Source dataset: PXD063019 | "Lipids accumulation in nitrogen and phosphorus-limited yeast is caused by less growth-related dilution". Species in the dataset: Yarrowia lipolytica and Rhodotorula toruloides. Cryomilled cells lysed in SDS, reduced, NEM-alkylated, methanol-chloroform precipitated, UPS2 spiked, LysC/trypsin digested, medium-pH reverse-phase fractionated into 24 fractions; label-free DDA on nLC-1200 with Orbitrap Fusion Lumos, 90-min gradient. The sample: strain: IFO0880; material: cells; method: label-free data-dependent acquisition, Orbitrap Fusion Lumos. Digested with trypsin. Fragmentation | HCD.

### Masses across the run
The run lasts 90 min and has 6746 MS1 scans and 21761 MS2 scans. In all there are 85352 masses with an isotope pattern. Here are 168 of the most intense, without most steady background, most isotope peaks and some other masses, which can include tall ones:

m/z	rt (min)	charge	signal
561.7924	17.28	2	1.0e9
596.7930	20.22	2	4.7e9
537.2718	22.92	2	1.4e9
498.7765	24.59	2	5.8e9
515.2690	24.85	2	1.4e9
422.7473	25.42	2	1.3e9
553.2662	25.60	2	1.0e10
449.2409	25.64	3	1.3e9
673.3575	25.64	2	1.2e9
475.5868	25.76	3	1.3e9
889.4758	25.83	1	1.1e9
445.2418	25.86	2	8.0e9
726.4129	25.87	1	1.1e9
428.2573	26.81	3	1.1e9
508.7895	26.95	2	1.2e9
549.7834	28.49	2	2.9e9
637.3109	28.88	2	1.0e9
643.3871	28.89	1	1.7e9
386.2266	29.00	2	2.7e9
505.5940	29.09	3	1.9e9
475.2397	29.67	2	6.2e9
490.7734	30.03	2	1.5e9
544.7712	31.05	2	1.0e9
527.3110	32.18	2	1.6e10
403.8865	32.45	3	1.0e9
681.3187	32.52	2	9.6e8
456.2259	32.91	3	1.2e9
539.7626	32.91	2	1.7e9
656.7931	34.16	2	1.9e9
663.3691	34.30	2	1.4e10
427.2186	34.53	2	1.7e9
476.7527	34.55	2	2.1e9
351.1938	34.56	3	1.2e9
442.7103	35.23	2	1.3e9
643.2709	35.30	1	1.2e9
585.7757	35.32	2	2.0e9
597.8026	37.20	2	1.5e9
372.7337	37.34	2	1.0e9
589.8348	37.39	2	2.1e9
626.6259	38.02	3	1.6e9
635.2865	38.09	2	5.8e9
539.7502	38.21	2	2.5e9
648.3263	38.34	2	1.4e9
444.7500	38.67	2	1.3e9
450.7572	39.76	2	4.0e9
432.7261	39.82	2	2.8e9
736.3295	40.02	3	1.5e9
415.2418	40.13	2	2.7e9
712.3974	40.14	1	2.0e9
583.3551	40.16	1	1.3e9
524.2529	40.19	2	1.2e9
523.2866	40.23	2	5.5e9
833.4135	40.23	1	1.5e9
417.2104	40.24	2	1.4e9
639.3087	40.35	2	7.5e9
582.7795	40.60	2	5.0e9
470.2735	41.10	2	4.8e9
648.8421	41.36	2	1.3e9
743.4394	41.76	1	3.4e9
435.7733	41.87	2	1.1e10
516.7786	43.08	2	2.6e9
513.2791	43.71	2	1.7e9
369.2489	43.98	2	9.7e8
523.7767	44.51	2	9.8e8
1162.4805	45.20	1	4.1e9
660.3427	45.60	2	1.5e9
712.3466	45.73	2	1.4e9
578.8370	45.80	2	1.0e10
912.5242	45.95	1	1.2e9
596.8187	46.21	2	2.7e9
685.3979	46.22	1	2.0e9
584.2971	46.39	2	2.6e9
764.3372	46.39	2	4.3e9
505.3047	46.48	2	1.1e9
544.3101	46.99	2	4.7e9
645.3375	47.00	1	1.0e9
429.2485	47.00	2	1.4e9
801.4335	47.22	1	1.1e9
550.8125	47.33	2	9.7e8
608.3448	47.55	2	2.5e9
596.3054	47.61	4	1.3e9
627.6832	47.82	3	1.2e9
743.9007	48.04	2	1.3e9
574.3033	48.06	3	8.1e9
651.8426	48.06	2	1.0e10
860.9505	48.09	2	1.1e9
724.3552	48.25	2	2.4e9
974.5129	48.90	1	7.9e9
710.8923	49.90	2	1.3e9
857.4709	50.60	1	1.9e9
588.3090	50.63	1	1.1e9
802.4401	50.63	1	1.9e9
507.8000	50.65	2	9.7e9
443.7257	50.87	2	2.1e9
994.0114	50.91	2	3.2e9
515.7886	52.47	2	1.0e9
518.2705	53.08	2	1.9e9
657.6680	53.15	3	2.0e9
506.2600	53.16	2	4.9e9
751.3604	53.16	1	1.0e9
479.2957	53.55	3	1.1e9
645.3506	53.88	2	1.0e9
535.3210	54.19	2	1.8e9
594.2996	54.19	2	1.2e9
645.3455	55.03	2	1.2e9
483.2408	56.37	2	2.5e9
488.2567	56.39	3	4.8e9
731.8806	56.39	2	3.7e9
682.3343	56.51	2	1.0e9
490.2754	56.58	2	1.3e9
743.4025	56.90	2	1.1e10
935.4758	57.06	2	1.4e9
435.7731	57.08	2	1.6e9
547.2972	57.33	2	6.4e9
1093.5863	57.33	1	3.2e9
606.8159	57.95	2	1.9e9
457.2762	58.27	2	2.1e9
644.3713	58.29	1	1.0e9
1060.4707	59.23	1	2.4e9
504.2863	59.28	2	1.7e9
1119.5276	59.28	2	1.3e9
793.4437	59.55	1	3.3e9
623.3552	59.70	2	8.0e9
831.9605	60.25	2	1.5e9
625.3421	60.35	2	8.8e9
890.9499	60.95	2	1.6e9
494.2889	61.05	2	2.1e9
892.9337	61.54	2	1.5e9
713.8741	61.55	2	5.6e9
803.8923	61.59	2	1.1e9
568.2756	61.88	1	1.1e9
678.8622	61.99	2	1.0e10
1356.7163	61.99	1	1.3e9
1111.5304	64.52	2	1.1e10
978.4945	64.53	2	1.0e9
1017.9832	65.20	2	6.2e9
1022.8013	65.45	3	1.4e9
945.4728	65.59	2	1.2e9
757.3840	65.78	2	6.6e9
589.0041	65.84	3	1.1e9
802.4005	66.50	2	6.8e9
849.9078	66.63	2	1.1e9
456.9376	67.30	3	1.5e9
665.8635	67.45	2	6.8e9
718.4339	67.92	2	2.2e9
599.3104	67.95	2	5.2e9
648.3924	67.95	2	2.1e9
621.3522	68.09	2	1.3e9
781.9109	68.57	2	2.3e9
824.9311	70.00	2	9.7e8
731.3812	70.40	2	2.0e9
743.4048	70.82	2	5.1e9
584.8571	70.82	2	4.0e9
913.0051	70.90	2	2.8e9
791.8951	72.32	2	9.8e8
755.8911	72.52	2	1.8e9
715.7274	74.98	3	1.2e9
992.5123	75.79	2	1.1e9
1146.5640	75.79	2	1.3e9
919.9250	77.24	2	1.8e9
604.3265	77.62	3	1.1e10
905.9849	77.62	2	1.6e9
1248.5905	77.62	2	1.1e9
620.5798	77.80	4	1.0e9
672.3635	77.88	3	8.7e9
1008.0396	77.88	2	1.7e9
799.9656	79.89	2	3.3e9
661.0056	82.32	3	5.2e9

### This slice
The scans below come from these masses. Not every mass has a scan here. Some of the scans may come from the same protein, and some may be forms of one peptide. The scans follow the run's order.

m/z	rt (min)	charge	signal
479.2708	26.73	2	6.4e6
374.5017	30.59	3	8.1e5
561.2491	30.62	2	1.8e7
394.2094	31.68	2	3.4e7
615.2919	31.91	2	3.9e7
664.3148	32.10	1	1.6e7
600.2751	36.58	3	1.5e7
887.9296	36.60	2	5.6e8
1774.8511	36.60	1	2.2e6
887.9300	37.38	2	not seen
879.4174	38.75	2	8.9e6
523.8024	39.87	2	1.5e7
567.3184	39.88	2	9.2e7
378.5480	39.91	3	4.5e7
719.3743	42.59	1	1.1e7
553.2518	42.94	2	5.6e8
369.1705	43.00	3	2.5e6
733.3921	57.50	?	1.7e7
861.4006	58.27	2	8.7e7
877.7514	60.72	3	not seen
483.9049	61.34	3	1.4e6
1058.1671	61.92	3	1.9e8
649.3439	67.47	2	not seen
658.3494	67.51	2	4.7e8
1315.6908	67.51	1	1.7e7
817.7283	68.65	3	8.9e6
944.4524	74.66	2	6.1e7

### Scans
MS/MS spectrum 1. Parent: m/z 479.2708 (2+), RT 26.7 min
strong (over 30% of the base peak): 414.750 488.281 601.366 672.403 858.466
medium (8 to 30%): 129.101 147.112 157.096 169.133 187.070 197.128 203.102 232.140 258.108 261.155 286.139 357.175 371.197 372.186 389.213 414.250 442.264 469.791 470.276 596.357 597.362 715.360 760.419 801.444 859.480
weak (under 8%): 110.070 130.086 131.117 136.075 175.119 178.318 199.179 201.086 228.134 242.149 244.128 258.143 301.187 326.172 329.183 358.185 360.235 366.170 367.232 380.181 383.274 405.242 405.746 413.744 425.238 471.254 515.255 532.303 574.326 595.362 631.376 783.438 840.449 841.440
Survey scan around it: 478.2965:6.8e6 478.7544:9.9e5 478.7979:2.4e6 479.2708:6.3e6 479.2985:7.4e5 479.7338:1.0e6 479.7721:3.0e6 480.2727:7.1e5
Peaks accounted for:
m/z 129.101: a2+
m/z 130.086: y1-NH3+
m/z 147.112: y1+
m/z 157.096: b2+
m/z 187.070: int. GE
m/z 201.086: int. EA
m/z 228.134: int. VQ
m/z 244.128: y2-NH3+
m/z 258.108: int. GEA
m/z 258.143: a3+
m/z 261.155: y2+
m/z 286.139: b3+
m/z 301.187: y5++
m/z 329.183: a4+
m/z 357.175: b4+
m/z 372.186: y3-NH3+
m/z 389.213: y3+
m/z 471.254: y4-NH3+
m/z 488.281: y4+
m/z 601.366: y5+
m/z 672.403: y6+
m/z 783.438: y7-H2O+
m/z 801.444: y7+
m/z 840.449: y8-H2O+
m/z 841.440: y8-NH3+
m/z 858.466: y8+
Putative IDs:
1. VGEALVQNK: 0.99
Source protein: NADPH--cytochrome P450 reductase (FGENESH: predicted gene_3.470, A0A0K3CB87)

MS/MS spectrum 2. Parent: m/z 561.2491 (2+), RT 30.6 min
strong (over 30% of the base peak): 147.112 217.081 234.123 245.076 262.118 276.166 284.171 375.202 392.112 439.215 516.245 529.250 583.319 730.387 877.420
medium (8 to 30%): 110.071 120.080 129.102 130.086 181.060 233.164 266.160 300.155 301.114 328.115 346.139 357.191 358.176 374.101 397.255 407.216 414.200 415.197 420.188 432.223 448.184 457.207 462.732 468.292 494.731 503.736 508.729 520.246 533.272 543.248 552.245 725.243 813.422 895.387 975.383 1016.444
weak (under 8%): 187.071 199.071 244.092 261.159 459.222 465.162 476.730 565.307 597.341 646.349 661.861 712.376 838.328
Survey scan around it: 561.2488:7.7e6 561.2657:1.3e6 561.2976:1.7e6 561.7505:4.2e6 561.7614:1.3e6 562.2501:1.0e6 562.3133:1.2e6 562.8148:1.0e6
Peaks accounted for:
m/z 110.071: immonium H
m/z 120.080: immonium F
m/z 129.102: y1-H2O+
m/z 130.086: y1-NH3+
m/z 147.112: y1+
m/z 187.071: int. DA
m/z 217.081: a2+
m/z 245.076: b2+
m/z 266.160: y2-H2O+
m/z 284.171: y2+
m/z 300.155: int. DAI
m/z 328.115: b3-CH4SO+
m/z 374.101: b3-H2O+
m/z 392.112: b3+
m/z 397.255: y3+
m/z 407.216: y7-CH4SO++
m/z 439.215: y7++
m/z 468.292: y4+
m/z 494.731: y8-H2O++
m/z 503.736: y8++
m/z 529.250: prec-CH4SO++
m/z 552.245: prec-H2O++
m/z 565.307: y5-H2O+
m/z 583.319: y5+
m/z 712.376: y6-H2O+
m/z 725.243: b6+
m/z 730.387: y6+
m/z 813.422: y7-CH4SO+
m/z 838.328: b7+
m/z 877.420: y7+
m/z 975.383: b8+
Putative IDs:
1. DEM[+15.9949]FDAIHK: 0.99
Source protein: NADPH--cytochrome P450 reductase (FGENESH: predicted gene_3.470, A0A0K3CB87)

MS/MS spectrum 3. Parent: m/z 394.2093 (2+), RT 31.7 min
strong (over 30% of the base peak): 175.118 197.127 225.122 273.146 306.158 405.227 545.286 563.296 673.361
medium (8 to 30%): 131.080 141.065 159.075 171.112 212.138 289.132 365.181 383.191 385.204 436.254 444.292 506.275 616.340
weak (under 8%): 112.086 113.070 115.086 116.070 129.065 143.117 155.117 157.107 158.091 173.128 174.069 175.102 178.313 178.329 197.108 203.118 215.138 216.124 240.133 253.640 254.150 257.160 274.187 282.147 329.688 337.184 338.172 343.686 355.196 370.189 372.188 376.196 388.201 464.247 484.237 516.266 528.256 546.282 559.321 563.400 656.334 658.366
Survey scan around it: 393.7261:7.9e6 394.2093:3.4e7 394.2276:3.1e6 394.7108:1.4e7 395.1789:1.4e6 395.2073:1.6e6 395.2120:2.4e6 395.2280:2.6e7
Peaks accounted for: no ion series assigned
Putative IDs: unidentified

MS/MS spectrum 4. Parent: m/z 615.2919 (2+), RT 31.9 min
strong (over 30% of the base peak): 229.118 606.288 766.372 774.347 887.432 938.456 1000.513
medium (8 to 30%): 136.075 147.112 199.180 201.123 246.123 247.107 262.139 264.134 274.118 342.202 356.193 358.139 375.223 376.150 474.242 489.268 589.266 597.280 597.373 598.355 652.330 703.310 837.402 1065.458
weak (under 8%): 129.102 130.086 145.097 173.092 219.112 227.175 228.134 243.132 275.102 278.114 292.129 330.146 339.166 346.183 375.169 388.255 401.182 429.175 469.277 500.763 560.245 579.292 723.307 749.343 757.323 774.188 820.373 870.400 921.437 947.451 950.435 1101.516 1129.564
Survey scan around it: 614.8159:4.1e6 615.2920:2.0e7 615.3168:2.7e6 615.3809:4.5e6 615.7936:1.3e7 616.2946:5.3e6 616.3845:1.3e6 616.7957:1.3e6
Peaks accounted for:
m/z 129.102: y1-H2O+
m/z 130.086: y1-NH3+
m/z 136.075: immonium Y
m/z 145.097: int. TA-CO
m/z 147.112: y1+
m/z 173.092: int. TA
m/z 201.123: int. LD-CO
m/z 228.134: int. NL
m/z 229.118: int. LD
m/z 262.139: y2+
m/z 264.134: a2+
m/z 274.118: b2-H2O+
m/z 275.102: b2-NH3+
m/z 278.114: int. NY
m/z 292.129: b2+
m/z 375.169: b3-H2O+
m/z 375.223: y3+
m/z 376.150: b3-NH3+
m/z 489.268: y4+
m/z 560.245: b5-H2O+
m/z 606.288: prec-H2O++
m/z 652.330: y5+
m/z 723.307: b6-H2O+
m/z 749.343: y6-NH3+
m/z 766.372: y6+
m/z 837.402: y7+
m/z 921.437: y8-NH3+
m/z 938.456: y8+
m/z 950.435: b8-H2O+
m/z 1065.458: b9-H2O+
m/z 1101.516: y9+
Putative IDs:
1. QYTANYNLDK: 0.99
Source protein: Tyrosine--tRNA ligase (RHTO0S_04e00628g, A0A061ANA1)

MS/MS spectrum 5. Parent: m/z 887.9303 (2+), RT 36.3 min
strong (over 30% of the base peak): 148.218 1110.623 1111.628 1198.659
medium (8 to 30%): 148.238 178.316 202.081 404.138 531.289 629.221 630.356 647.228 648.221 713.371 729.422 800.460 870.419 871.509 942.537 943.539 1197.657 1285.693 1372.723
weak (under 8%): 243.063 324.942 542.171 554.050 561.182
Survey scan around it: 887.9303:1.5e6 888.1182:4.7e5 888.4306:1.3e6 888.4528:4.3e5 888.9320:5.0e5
Peaks accounted for:
m/z 404.138: b4+
m/z 531.289: y6+
m/z 561.182: b6-NH3+
m/z 630.356: y7+
m/z 647.228: b7-H2O+
m/z 729.422: y8+
m/z 800.460: y9+
m/z 871.509: y10+
m/z 942.537: y11+
m/z 1110.623: y13+
m/z 1197.657: y14+
Putative IDs:
1. SDSNSSSPAAAAVVNGAAAK: 0.90
Source protein: NADPH--cytochrome P450 reductase (FGENESH: predicted gene_3.470, A0A0K3CB87)

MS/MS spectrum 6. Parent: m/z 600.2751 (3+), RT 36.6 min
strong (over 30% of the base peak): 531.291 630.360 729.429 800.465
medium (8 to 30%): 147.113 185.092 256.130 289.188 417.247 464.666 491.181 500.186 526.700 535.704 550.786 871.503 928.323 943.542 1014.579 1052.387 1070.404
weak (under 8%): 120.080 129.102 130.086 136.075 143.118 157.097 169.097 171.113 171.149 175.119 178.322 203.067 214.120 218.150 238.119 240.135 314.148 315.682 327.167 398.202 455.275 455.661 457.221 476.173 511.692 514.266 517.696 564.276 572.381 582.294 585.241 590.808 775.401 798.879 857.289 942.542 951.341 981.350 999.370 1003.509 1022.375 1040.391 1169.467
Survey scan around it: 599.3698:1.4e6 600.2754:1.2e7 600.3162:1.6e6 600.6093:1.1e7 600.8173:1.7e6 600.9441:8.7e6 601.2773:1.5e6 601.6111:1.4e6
Peaks accounted for: no ion series assigned
Putative IDs: unknown

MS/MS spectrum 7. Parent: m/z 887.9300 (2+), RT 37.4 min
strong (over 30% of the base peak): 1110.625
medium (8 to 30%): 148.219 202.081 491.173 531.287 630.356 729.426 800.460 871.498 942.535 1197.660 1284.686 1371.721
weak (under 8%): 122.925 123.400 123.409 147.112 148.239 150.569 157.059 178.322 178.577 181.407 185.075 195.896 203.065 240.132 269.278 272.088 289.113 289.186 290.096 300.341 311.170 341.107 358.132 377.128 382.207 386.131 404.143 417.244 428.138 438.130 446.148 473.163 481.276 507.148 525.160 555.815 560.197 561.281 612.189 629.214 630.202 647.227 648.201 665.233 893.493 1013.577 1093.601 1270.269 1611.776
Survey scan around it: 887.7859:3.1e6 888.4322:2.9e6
The same precursor as scan 5. The peaks in common include scan 5's y6+, y7+, y8+, y9+, y10+, y11+, y13+ and y14+.
Peaks accounted for:
m/z 147.112: y1+
m/z 202.081: int. SN
m/z 203.065: b2+
m/z 240.132: int. PAA
m/z 272.088: b3-H2O+
m/z 289.113: int. SNS
m/z 289.186: y3+
m/z 290.096: b3+
m/z 311.170: int. PAAA
m/z 382.207: int. PAAAA
m/z 386.131: b4-H2O+
m/z 404.143: b4+
m/z 417.244: y5+
m/z 473.163: b5-H2O+
m/z 481.276: int. PAAAAV
m/z 491.173: b5+
m/z 531.287: y6+
m/z 555.815: y13++
m/z 560.197: b6-H2O+
m/z 630.356: y7+
m/z 647.227: b7-H2O+
m/z 665.233: b7+
m/z 729.426: y8+
m/z 800.460: y9+
m/z 871.498: y10+
m/z 942.535: y11+
m/z 1013.577: y12+
m/z 1093.601: y13-NH3+
m/z 1110.625: y13+
m/z 1197.660: y14+
m/z 1284.686: y15+
m/z 1371.721: y16+
Putative IDs:
1. SDSNSSSPAAAAVVNGAAAK: 0.99
Source protein: NADPH--cytochrome P450 reductase (FGENESH: predicted gene_3.470, A0A0K3CB87)

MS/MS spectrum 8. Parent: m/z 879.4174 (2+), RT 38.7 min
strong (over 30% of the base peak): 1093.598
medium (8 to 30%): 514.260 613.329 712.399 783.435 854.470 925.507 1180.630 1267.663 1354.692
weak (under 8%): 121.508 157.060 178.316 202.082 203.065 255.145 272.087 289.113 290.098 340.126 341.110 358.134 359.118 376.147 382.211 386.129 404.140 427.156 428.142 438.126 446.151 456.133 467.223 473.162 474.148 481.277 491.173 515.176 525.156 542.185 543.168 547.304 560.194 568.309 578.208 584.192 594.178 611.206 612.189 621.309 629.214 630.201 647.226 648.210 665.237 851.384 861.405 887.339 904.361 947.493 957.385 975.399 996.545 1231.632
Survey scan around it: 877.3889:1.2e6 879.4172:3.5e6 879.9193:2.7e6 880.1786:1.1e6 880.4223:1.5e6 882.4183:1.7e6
Against scan 7, this peptide measures about 17.03 Da lighter. Shared peaks include scan 7's b2+, b3+, b4+, b5+ and b7+. Moved by the same mass: that scan's y6+ to 514.260, y7+ to 613.329, y8+ to 712.399, y9+ to 783.435, y10+ to 854.470.
Peaks accounted for:
m/z 202.082: int. SN
m/z 203.065: b2+
m/z 272.087: b3-H2O+
m/z 289.113: int. SNS
m/z 290.098: b3+
m/z 376.147: a4+
m/z 382.211: int. PAAAA
m/z 386.129: b4-H2O+
m/z 404.140: b4+
m/z 473.162: b5-H2O+
m/z 474.148: b5-NH3+
m/z 481.277: int. PAAAAV
m/z 491.173: b5+
m/z 514.260: y6+
m/z 547.304: y13++
m/z 560.194: b6-H2O+
m/z 578.208: b6+
m/z 613.329: y7+
m/z 647.226: b7-H2O+
m/z 648.210: b7-NH3+
m/z 665.237: b7+
m/z 712.399: y8+
m/z 783.435: y9+
m/z 854.470: y10+
m/z 887.339: b10-NH3+
m/z 904.361: b10+
m/z 925.507: y11+
m/z 957.385: b11-H2O+
m/z 975.399: b11+
m/z 996.545: y12+
m/z 1093.598: y13+
m/z 1180.630: y14+
m/z 1267.663: y15+
m/z 1354.692: y16+
Putative IDs:
1. SDSNSSSPAAAAVVN[-17.0265]GAAAK: 0.65
Source protein: NADPH--cytochrome P450 reductase (FGENESH: predicted gene_3.470, A0A0K3CB87), if the peptide is right

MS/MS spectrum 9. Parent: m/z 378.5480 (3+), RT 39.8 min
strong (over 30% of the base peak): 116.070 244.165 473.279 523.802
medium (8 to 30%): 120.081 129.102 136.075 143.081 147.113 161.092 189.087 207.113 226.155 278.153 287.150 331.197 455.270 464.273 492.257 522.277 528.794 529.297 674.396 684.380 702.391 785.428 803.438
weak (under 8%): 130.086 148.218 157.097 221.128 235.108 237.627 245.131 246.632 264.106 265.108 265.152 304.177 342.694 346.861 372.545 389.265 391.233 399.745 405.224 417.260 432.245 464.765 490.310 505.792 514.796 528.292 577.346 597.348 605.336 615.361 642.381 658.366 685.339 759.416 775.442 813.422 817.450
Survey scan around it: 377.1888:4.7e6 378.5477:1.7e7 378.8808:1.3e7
Peaks accounted for:
m/z 120.081: immonium F
m/z 129.102: y1-H2O+
m/z 130.086: y1-NH3+
m/z 147.113: y1+
m/z 157.097: y3-H2O++
m/z 161.092: a2+
m/z 189.087: b2+
m/z 226.155: y2-H2O+
m/z 237.627: b4-H2O++
m/z 244.165: y2+
m/z 246.632: b4++
m/z 265.152: y5++
m/z 304.177: int. FR
m/z 331.197: y3+
m/z 342.694: b6-H2O++
m/z 372.545: prec-H2O+++
m/z 391.233: y7-NH3++
m/z 399.745: y7++
m/z 405.224: int. TFR
m/z 417.260: int. FRL
m/z 432.245: y4+
m/z 464.273: y8-H2O++
m/z 464.765: y8-NH3++
m/z 473.279: y8++
m/z 492.257: b4+
m/z 514.796: y9-H2O++
m/z 523.802: y9++
m/z 529.297: y5+
m/z 577.346: a5+
m/z 605.336: b5+
m/z 642.381: y6+
m/z 674.396: a6+
m/z 684.380: b6-H2O+
m/z 702.391: b6+
m/z 775.442: a7+
m/z 785.428: b7-H2O+
m/z 803.438: b7+
Putative IDs:
1. STFRLPTSPK: 0.99
Source protein: NADPH--cytochrome P450 reductase (FGENESH: predicted gene_3.470, A0A0K3CB87)

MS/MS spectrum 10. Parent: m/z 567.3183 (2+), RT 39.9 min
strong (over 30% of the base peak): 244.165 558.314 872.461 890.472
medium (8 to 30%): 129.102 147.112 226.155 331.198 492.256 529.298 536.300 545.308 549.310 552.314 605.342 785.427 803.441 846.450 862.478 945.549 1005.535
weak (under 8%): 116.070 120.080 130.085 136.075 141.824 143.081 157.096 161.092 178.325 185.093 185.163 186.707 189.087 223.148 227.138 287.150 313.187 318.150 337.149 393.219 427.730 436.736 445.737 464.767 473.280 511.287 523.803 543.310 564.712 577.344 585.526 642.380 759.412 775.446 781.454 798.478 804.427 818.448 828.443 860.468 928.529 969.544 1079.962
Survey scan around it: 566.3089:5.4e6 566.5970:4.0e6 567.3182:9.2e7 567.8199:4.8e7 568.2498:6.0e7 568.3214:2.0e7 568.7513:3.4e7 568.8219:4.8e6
The same neutral mass as scan 9, at another charge and at about the same time. Shared peaks include that scan's b7+, y1+, y2+, y3+, y5+, y6+, y8++ and y9++.
Peaks accounted for:
m/z 120.080: immonium F
m/z 129.102: y1-H2O+
m/z 130.085: y1-NH3+
m/z 147.112: y1+
m/z 157.096: int. SP-CO
m/z 161.092: a2+
m/z 185.093: int. SP
m/z 189.087: b2+
m/z 226.155: y2-H2O+
m/z 227.138: y2-NH3+
m/z 244.165: y2+
m/z 313.187: y3-H2O+
m/z 331.198: y3+
m/z 393.219: b7-H2O++
m/z 436.736: b8-H2O++
m/z 445.737: b8++
m/z 464.767: y8-NH3++
m/z 473.280: y8++
m/z 492.256: b4+
m/z 511.287: y5-H2O+
m/z 523.803: y9++
m/z 529.298: y5+
m/z 558.314: prec-H2O++
m/z 577.344: a5+
m/z 605.342: b5+
m/z 642.380: y6+
m/z 775.446: a7+
m/z 781.454: y7-NH3+
m/z 785.427: b7-H2O+
m/z 798.478: y7+
m/z 803.441: b7+
m/z 862.478: a8+
m/z 872.461: b8-H2O+
m/z 890.472: b8+
m/z 928.529: y8-NH3+
m/z 945.549: y8+
Putative IDs:
1. STFRLPTSPK: 0.99
Source protein: NADPH--cytochrome P450 reductase (FGENESH: predicted gene_3.470, A0A0K3CB87)

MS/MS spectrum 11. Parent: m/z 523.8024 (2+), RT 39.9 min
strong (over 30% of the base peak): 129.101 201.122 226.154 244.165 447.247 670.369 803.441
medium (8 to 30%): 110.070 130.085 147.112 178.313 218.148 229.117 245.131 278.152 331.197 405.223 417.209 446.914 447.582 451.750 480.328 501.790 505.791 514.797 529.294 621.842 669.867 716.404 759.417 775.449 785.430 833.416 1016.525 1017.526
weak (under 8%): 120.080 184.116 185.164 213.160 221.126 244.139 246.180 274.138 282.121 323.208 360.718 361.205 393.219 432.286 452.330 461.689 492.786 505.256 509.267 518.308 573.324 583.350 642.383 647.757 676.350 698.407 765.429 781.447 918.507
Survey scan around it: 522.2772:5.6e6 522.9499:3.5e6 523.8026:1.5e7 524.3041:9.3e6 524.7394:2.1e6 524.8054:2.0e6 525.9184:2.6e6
Against scan 10, this peptide measures about 87.03 Da lighter. The two peak together, so the shorter may have broken off the longer in the ion source. Shared peaks include that scan's y1+, y2+, y3+, y5+ and y6+. Shifted by that mass: that scan's b4+ to 405.223 (b3+ here), b5+ to 518.308 (b4+ here), b7+ to 716.404 (b6+ here), b8+ to 803.441 (b7+ here).
Peaks accounted for:
m/z 120.080: immonium F
m/z 129.101: y1-H2O+
m/z 130.085: y1-NH3+
m/z 147.112: y1+
m/z 221.126: a2+
m/z 226.154: y2-H2O+
m/z 244.165: y2+
m/z 331.197: y3+
m/z 393.219: b7-H2O++
m/z 405.223: b3+
m/z 514.797: prec-H2O++
m/z 518.308: b4+
m/z 529.294: y5+
m/z 642.383: y6+
m/z 698.407: b6-H2O+
m/z 716.404: b6+
m/z 775.449: a7+
m/z 781.447: y7-NH3+
m/z 785.430: b7-H2O+
m/z 803.441: b7+
Putative IDs:
1. TFRLPTSPK: 0.99
Source protein: NADPH--cytochrome P450 reductase (FGENESH: predicted gene_3.470, A0A0K3CB87)

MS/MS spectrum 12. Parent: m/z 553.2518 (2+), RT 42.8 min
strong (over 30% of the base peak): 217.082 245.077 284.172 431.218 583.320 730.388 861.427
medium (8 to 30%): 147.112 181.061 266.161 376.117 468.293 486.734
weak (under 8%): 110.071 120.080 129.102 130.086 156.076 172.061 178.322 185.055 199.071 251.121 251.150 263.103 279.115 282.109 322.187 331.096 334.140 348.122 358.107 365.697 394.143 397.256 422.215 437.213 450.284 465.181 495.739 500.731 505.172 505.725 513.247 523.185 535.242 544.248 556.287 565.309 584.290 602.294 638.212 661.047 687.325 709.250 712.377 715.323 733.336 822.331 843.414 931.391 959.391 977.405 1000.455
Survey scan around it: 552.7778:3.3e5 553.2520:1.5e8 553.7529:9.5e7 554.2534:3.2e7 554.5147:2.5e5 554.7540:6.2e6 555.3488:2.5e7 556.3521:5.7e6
Compared with scan 2, the neutral mass is about 15.99 Da lighter. The peaks in common include scan 2's b2+, y1+, y2+, y3+, y4+, y5+ and y6+. Moved by the same mass: scan 2's b3+ to 376.117, b6+ to 709.250, b7+ to 822.331, b8+ to 959.391, y7+ to 861.427.
Peaks accounted for:
m/z 110.071: immonium H
m/z 120.080: immonium F
m/z 129.102: y1-H2O+
m/z 130.086: y1-NH3+
m/z 147.112: y1+
m/z 217.082: a2+
m/z 245.077: b2+
m/z 251.121: int. MF-CO
m/z 251.150: int. IH
m/z 263.103: int. FD
m/z 266.161: y2-H2O+
m/z 279.115: int. MF
m/z 284.172: y2+
m/z 322.187: int. AIH
m/z 334.140: int. FDA
m/z 348.122: a3+
m/z 358.107: b3-H2O+
m/z 365.697: y6++
m/z 376.117: b3+
m/z 394.143: int. MFD
m/z 397.256: y3+
m/z 422.215: y7-H2O++
m/z 431.218: y7++
m/z 437.213: int. DAIH
m/z 450.284: y4-H2O+
m/z 465.181: int. MFDA
m/z 468.293: y4+
m/z 486.734: y8-H2O++
m/z 495.739: y8++
m/z 505.172: b4-H2O+
m/z 523.185: b4+
m/z 544.248: prec-H2O++
m/z 565.309: y5-H2O+
m/z 583.320: y5+
m/z 638.212: b5+
m/z 709.250: b6+
m/z 712.377: y6-H2O+
m/z 730.388: y6+
m/z 822.331: b7+
m/z 843.414: y7-H2O+
m/z 861.427: y7+
m/z 931.391: a8+
m/z 959.391: b8+
Putative IDs:
1. DEMFDAIHK: 0.99
Source protein: NADPH--cytochrome P450 reductase (FGENESH: predicted gene_3.470, A0A0K3CB87)

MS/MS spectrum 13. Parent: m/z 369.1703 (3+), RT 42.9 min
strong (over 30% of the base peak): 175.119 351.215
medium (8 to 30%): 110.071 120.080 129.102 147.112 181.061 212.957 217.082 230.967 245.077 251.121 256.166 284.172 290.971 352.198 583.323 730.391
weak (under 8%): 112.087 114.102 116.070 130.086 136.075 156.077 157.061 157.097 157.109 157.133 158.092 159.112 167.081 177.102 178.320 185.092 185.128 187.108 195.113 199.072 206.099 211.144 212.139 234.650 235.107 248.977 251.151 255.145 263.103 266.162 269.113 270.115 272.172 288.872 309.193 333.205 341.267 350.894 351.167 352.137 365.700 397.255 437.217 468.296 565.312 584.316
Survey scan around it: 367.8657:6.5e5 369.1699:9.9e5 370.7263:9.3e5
Same neutral mass as scan 12, at another charge and at about the same time. Shared peaks include that scan's b2+, y1+, y2+, y3+, y4+, y5+, y6+ and y6++.
Peaks accounted for:
m/z 110.071: immonium H
m/z 120.080: immonium F
m/z 129.102: y1-H2O+
m/z 130.086: y1-NH3+
m/z 147.112: y1+
m/z 217.082: a2+
m/z 234.650: y4++
m/z 245.077: b2+
m/z 266.162: y2-H2O+
m/z 284.172: y2+
m/z 365.700: y6++
m/z 397.255: y3+
m/z 437.217: int. DAIH
m/z 468.296: y4+
m/z 565.312: y5-H2O+
m/z 583.323: y5+
m/z 730.391: y6+
Putative IDs:
1. DEMFDAIHK: 0.99
Source protein: NADPH--cytochrome P450 reductase (FGENESH: predicted gene_3.470, A0A0K3CB87)

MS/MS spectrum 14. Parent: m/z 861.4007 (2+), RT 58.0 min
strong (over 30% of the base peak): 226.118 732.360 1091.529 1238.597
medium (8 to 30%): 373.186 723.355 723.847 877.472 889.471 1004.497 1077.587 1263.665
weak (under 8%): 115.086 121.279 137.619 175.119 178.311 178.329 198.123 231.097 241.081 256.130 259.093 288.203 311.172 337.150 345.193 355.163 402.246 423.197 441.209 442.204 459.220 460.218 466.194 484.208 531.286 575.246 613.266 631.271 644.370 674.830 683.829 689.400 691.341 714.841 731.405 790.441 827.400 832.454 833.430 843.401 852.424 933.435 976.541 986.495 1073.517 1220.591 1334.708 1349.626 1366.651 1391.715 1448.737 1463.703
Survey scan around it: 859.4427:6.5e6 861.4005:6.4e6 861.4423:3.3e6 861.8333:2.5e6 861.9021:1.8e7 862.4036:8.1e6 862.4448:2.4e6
Peaks accounted for:
m/z 175.119: y1+
m/z 198.123: int. PQ-CO
m/z 226.118: int. PQ
m/z 231.097: a2+
m/z 241.081: b2-H2O+
m/z 259.093: b2+
m/z 288.203: y2+
m/z 337.150: int. EPQ-H2O
m/z 355.163: int. EPQ
m/z 373.186: int. PQF
m/z 402.246: y3+
m/z 460.218: int. PQFS
m/z 466.194: b4-H2O+
m/z 484.208: b4+
m/z 531.286: y4+
m/z 575.246: int. PQFSN[+0.9840]
m/z 613.266: b5-H2O+
m/z 631.271: b5+
m/z 644.370: y5+
m/z 674.830: y12-H2O++
m/z 683.829: y12++
m/z 723.355: y13-H2O++
m/z 723.847: y13-NH3++
m/z 731.405: y6+
m/z 732.360: y13++
m/z 832.454: y7+
m/z 889.471: y8+
m/z 986.495: y9-H2O+
m/z 1004.497: y9+
m/z 1073.517: y10-H2O+
m/z 1091.529: y10+
m/z 1220.591: y11-H2O+
m/z 1238.597: y11+
m/z 1349.626: y12-NH3+
m/z 1366.651: y12+
m/z 1463.703: y13+
Putative IDs:
1. EEPQFSN[+0.9840]GTSLENLR: 0.99
Source protein: NADPH--cytochrome P450 reductase (FGENESH: predicted gene_3.470, A0A0K3CB87)

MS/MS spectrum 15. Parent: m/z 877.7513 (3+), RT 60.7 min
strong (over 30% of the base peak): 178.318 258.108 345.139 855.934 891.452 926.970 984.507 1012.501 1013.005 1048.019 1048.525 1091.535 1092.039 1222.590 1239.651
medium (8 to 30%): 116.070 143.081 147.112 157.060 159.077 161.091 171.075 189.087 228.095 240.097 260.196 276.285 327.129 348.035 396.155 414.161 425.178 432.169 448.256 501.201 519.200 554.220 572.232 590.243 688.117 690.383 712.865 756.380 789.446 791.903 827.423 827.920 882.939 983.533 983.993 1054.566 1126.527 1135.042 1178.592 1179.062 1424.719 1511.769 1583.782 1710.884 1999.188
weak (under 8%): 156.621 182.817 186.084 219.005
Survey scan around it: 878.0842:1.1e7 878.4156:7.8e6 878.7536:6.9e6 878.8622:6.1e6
Peaks accounted for:
m/z 143.081: int. AA
m/z 147.112: y1+
m/z 159.077: int. SA
m/z 161.091: a2+
m/z 171.075: b2-H2O+
m/z 189.087: b2+
m/z 258.108: b3-H2O+
m/z 260.196: y2+
m/z 345.139: b4-H2O+
m/z 432.169: b5-H2O+
m/z 448.256: y4+
m/z 519.200: b6-H2O+
m/z 590.243: b7-H2O+
m/z 690.383: y6+
m/z 712.865: y15++
m/z 756.380: y16++
m/z 789.446: y7+
m/z 791.903: y17++
m/z 827.423: y18++
m/z 827.920: y18++ M+1
m/z 855.934: y19++
m/z 882.939: y20-NH3++
m/z 891.452: y20++
m/z 926.970: y21++
m/z 983.533: y9+
m/z 983.993: y22++
m/z 1012.501: y23++
m/z 1013.005: y23++ M+1
m/z 1048.019: y24++
m/z 1048.525: y24++ M+1
m/z 1054.566: y10+
m/z 1091.535: y25++
m/z 1092.039: y25++ M+1
m/z 1126.527: y26-NH3++
m/z 1135.042: y26++
m/z 1239.651: y12+
m/z 1424.719: y15+
m/z 1511.769: y16+
Putative IDs:
1. STSSSSAGNAAGAASGGAGQAGHVLEGMLK: 0.99
Source protein: COP9 signalosome complex subunit 3 (FGENESH: predicted gene_10.260, A0A0K3CLH6)

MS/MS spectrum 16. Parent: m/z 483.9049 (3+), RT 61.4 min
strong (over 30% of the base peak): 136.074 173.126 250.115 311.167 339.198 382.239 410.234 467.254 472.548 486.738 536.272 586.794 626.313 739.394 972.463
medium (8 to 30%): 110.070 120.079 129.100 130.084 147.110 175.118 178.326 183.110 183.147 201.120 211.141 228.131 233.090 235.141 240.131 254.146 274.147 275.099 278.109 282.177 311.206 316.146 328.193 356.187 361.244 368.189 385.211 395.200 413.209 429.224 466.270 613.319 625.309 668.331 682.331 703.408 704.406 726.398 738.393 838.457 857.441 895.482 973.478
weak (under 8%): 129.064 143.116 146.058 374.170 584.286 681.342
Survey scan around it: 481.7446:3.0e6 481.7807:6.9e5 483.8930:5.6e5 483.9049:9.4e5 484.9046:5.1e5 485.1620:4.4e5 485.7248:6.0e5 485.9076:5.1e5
Peaks accounted for: no ion series assigned
Putative IDs: not identified

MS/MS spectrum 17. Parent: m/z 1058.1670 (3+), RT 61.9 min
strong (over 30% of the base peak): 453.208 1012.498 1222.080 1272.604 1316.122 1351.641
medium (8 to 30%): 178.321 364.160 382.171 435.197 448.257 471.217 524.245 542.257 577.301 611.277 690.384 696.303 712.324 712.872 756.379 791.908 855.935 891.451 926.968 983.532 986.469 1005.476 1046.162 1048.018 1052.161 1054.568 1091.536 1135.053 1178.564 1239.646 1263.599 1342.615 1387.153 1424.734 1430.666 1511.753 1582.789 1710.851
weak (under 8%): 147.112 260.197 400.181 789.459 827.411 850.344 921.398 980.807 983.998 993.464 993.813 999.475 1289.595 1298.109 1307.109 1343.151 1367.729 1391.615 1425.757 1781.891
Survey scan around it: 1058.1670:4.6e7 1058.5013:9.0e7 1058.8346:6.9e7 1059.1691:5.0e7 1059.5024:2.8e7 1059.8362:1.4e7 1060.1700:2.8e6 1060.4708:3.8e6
Relative to scan 15, the neutral mass is about 541.25 Da heavier. The peaks in common include that scan's y19++, y20++, y21++, y22++, y23++, y24++, y25++ and y26++.
Peaks accounted for:
m/z 147.112: y1+
m/z 260.197: y2+
m/z 382.171: b5-H2O+
m/z 400.181: b5+
m/z 448.257: y4+
m/z 453.208: b6-H2O+
m/z 471.217: b6+
m/z 524.245: b7-H2O+
m/z 542.257: b7+
m/z 577.301: y5+
m/z 611.277: b8-H2O+
m/z 690.384: y6+
m/z 712.324: b9-H2O+
m/z 712.872: y15++
m/z 756.379: y16++
m/z 789.459: y7+
m/z 791.908: y17++
m/z 827.411: y18++
m/z 855.935: y19++
m/z 891.451: y20++
m/z 926.968: y21++
m/z 983.532: y9+
m/z 983.998: y22++
m/z 986.469: y34+++
m/z 1005.476: y35+++
m/z 1012.498: y23++
m/z 1048.018: y24++
m/z 1052.161: prec-H2O+++
m/z 1054.568: y10+
m/z 1091.536: y25++
m/z 1135.053: y26++
m/z 1178.564: y27++
m/z 1222.080: y28++
m/z 1239.646: y12+
m/z 1263.599: y29-H2O++
m/z 1272.604: y29++
m/z 1289.595: b32-H2O++
m/z 1307.109: y30-H2O++
m/z 1316.122: y30++
m/z 1351.641: y31++
m/z 1387.153: y32++
m/z 1391.615: b17+
m/z 1424.734: y15+
m/z 1430.666: y33++
m/z 1511.753: y16+
m/z 1582.789: y17+
m/z 1710.851: y19+
m/z 1781.891: y20+
Putative IDs:
1. ASGPSAASTSSSSAGNAAGAASGGAGQAGHVLEGMLK: 0.99
Source protein: COP9 signalosome complex subunit 3 (FGENESH: predicted gene_10.260, A0A0K3CLH6)

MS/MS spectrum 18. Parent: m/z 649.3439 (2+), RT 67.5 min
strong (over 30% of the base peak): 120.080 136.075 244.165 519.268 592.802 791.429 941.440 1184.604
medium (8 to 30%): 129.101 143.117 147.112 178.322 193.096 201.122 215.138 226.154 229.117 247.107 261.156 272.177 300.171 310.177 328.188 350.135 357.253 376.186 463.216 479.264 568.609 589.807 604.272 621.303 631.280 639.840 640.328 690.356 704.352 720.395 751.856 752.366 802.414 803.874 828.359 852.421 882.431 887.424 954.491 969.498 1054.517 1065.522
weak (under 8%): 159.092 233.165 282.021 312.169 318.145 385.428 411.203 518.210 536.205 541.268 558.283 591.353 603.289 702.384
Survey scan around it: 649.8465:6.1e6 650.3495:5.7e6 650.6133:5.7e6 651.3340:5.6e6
Peaks accounted for:
m/z 120.080: immonium F
m/z 129.101: y1-H2O+
m/z 136.075: immonium Y
m/z 147.112: y1+
m/z 226.154: y2-H2O+
m/z 233.165: a2+
m/z 244.165: y2+
m/z 247.107: int. T[-18.0106]Y
m/z 261.156: b2+
m/z 318.145: int. T[-18.0106]YA
m/z 357.253: y3+
m/z 519.268: y9++
m/z 591.353: y5+
m/z 592.802: y10++
m/z 640.328: prec-H2O++
m/z 702.384: y6-H2O+
m/z 720.395: y6+
m/z 791.429: y7+
m/z 941.440: b8+
m/z 954.491: y8+
m/z 1054.517: b9+
m/z 1184.604: y10+
Putative IDs:
1. IFT[-18.0106]YAEAYLPK: 0.90
Source protein: Tyrosine--tRNA ligase (RHTO0S_04e00628g, A0A061ANA1)

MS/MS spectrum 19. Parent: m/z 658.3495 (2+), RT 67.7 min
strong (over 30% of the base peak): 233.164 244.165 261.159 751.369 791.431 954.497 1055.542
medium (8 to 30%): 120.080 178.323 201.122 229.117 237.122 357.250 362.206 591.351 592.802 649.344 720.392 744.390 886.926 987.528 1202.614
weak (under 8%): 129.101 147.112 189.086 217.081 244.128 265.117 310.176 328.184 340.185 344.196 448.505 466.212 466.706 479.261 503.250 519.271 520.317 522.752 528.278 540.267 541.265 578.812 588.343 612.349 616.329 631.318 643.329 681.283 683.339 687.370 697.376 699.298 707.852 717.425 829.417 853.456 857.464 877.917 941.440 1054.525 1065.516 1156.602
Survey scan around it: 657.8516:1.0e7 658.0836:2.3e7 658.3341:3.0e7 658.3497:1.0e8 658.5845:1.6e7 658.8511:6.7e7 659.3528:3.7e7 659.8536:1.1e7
Compared with scan 18, this peptide measures about 18.01 Da heavier. Recurring here: that scan's b2+, y1+, y2+, y3+, y5+, y6+, y7+ and y8+. Moved by the same mass, divided by the ion's charge: that scan's y9++ to 528.278, y10+ to 1202.614.
Peaks accounted for:
m/z 120.080: immonium F
m/z 129.101: y1-H2O+
m/z 147.112: y1+
m/z 233.164: a2+
m/z 237.122: int. TY-CO
m/z 244.165: y2+
m/z 261.159: b2+
m/z 265.117: int. TY
m/z 344.196: b3-H2O+
m/z 357.250: y3+
m/z 362.206: b3+
m/z 519.271: y9-H2O++
m/z 520.317: y4+
m/z 528.278: y9++
m/z 591.351: y5+
m/z 592.802: y10-H2O++
m/z 649.344: prec-H2O++
m/z 720.392: y6+
m/z 791.431: y7+
m/z 941.440: b8-H2O+
m/z 954.497: y8+
m/z 1054.525: b9-H2O+
m/z 1055.542: y9+
m/z 1202.614: y10+
Putative IDs:
1. IFTYAEAYLPK: 0.99
Source protein: Tyrosine--tRNA ligase (RHTO0S_04e00628g, A0A061ANA1)

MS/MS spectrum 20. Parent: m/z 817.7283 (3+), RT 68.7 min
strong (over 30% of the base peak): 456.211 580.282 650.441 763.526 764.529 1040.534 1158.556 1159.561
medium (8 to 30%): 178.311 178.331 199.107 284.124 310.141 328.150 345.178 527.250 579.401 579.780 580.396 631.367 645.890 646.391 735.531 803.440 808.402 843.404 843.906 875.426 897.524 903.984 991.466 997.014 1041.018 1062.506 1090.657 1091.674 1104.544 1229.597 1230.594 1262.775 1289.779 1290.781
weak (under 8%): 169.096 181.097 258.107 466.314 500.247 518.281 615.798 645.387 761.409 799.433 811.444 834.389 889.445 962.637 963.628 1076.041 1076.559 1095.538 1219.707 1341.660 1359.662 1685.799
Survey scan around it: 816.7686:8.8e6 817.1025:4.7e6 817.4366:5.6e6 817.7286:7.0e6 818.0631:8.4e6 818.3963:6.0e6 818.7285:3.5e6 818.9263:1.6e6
Peaks accounted for:
m/z 761.409: y14++
m/z 903.984: y17++
m/z 997.014: y19++
m/z 1040.534: y20++
m/z 1076.041: y21++
m/z 1095.538: y22-H2O++
m/z 1104.544: y22++
Putative IDs:
1. GAN[+0.9840]GASGEAVDTGRDFVASLNLSNK: 0.75
Source protein: NADPH--cytochrome P450 reductase (FGENESH: predicted gene_3.470, A0A0K3CB87), if the peptide is right

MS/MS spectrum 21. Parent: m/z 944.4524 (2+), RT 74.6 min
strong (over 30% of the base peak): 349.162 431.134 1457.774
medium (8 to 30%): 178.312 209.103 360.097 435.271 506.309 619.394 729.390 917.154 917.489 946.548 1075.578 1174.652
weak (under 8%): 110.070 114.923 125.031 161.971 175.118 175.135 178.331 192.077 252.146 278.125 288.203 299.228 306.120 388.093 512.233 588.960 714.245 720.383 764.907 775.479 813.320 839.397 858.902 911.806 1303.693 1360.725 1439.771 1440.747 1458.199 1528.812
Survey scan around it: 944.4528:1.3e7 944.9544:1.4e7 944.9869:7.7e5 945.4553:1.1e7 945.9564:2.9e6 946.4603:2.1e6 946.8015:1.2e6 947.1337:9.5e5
Peaks accounted for:
m/z 110.070: immonium H
m/z 175.118: y1+
m/z 209.103: b2+
m/z 288.203: y2+
m/z 360.097: b3+
m/z 431.134: b4+
m/z 435.271: y3+
m/z 506.309: y4+
m/z 512.233: int. PGEVE
m/z 619.394: y5+
m/z 714.245: b7+
m/z 720.383: y14-H2O++
m/z 729.390: y14++
m/z 764.907: y15++
m/z 775.479: y7+
m/z 813.320: b8+
m/z 946.548: y9+
m/z 1075.578: y10+
m/z 1174.652: y11+
m/z 1303.693: y12+
m/z 1360.725: y13+
m/z 1439.771: y14-H2O+
m/z 1440.747: y14-NH3+
m/z 1457.774: y14+
m/z 1528.812: y15+
Putative IDs:
1. AHC[+47.9847]APGEVEGNGVLAFIR: 0.90
Source protein: Tyrosine--tRNA ligase (RHTO0S_04e00628g, A0A061ANA1)

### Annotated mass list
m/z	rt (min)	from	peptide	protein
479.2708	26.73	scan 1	VGEALVQNK	NADPH--cytochrome P450 reductase (A0A0K3CB87)
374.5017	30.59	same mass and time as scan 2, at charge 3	DEM[+15.9949]FDAIHK	NADPH--cytochrome P450 reductase (A0A0K3CB87)
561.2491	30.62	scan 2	DEM[+15.9949]FDAIHK	NADPH--cytochrome P450 reductase (A0A0K3CB87)
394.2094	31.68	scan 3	unassigned	-
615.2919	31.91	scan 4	QYTANYNLDK	Tyrosine--tRNA ligase (A0A061ANA1)
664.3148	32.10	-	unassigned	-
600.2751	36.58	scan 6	unassigned	-
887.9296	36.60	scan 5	SDSNSSSPAAAAVVNGAAAK	NADPH--cytochrome P450 reductase (A0A0K3CB87)
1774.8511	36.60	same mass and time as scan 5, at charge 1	SDSNSSSPAAAAVVNGAAAK	NADPH--cytochrome P450 reductase (A0A0K3CB87)
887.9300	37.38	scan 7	SDSNSSSPAAAAVVNGAAAK	NADPH--cytochrome P450 reductase (A0A0K3CB87)
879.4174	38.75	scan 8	SDSNSSSPAAAAVVN[-17.0265]GAAAK (uncertain)	NADPH--cytochrome P450 reductase (A0A0K3CB87), if the peptide is right
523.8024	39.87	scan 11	TFRLPTSPK	NADPH--cytochrome P450 reductase (A0A0K3CB87)
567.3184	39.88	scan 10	STFRLPTSPK	NADPH--cytochrome P450 reductase (A0A0K3CB87)
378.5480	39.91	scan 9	STFRLPTSPK	NADPH--cytochrome P450 reductase (A0A0K3CB87)
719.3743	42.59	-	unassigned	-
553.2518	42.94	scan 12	DEMFDAIHK	NADPH--cytochrome P450 reductase (A0A0K3CB87)
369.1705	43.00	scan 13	DEMFDAIHK	NADPH--cytochrome P450 reductase (A0A0K3CB87)
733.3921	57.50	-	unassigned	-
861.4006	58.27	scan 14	EEPQFSN[+0.9840]GTSLENLR	NADPH--cytochrome P450 reductase (A0A0K3CB87)
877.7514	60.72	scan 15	STSSSSAGNAAGAASGGAGQAGHVLEGMLK	COP9 signalosome complex subunit 3 (A0A0K3CLH6)
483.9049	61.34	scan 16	unassigned	-
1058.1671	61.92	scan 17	ASGPSAASTSSSSAGNAAGAASGGAGQAGHVLEGMLK	COP9 signalosome complex subunit 3 (A0A0K3CLH6)
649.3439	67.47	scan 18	IFT[-18.0106]YAEAYLPK	Tyrosine--tRNA ligase (A0A061ANA1)
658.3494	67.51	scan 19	IFTYAEAYLPK	Tyrosine--tRNA ligase (A0A061ANA1)
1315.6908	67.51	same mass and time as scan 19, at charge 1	IFTYAEAYLPK	Tyrosine--tRNA ligase (A0A061ANA1)
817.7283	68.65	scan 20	GAN[+0.9840]GASGEAVDTGRDFVASLNLSNK (uncertain)	NADPH--cytochrome P450 reductase (A0A0K3CB87), if the peptide is right
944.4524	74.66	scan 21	AHC[+47.9847]APGEVEGNGVLAFIR	Tyrosine--tRNA ligase (A0A061ANA1)

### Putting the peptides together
- Scans 1, 2, 5, 7, 9, 10, 11, 12, 13 and 14: 6 peptides of NADPH--cytochrome P450 reductase (FGENESH: predicted gene_3.470, A0A0K3CB87). These scans cover residues 26-45, 149-163, 217-225, 539-548 and 650-658 of its 712 residues. Scans 8 and 20 may belong here too.
- Scans 4, 18, 19 and 21: 3 peptides of Tyrosine--tRNA ligase (RHTO0S_04e00628g, A0A061ANA1). These scans cover residues 138-147, 205-215 and 262-279 of its 433 residues.
- Scans 15 and 17: 2 peptides of COP9 signalosome complex subunit 3 (FGENESH: predicted gene_10.260, A0A0K3CLH6). These scans cover residues 48-84 of its 516 residues.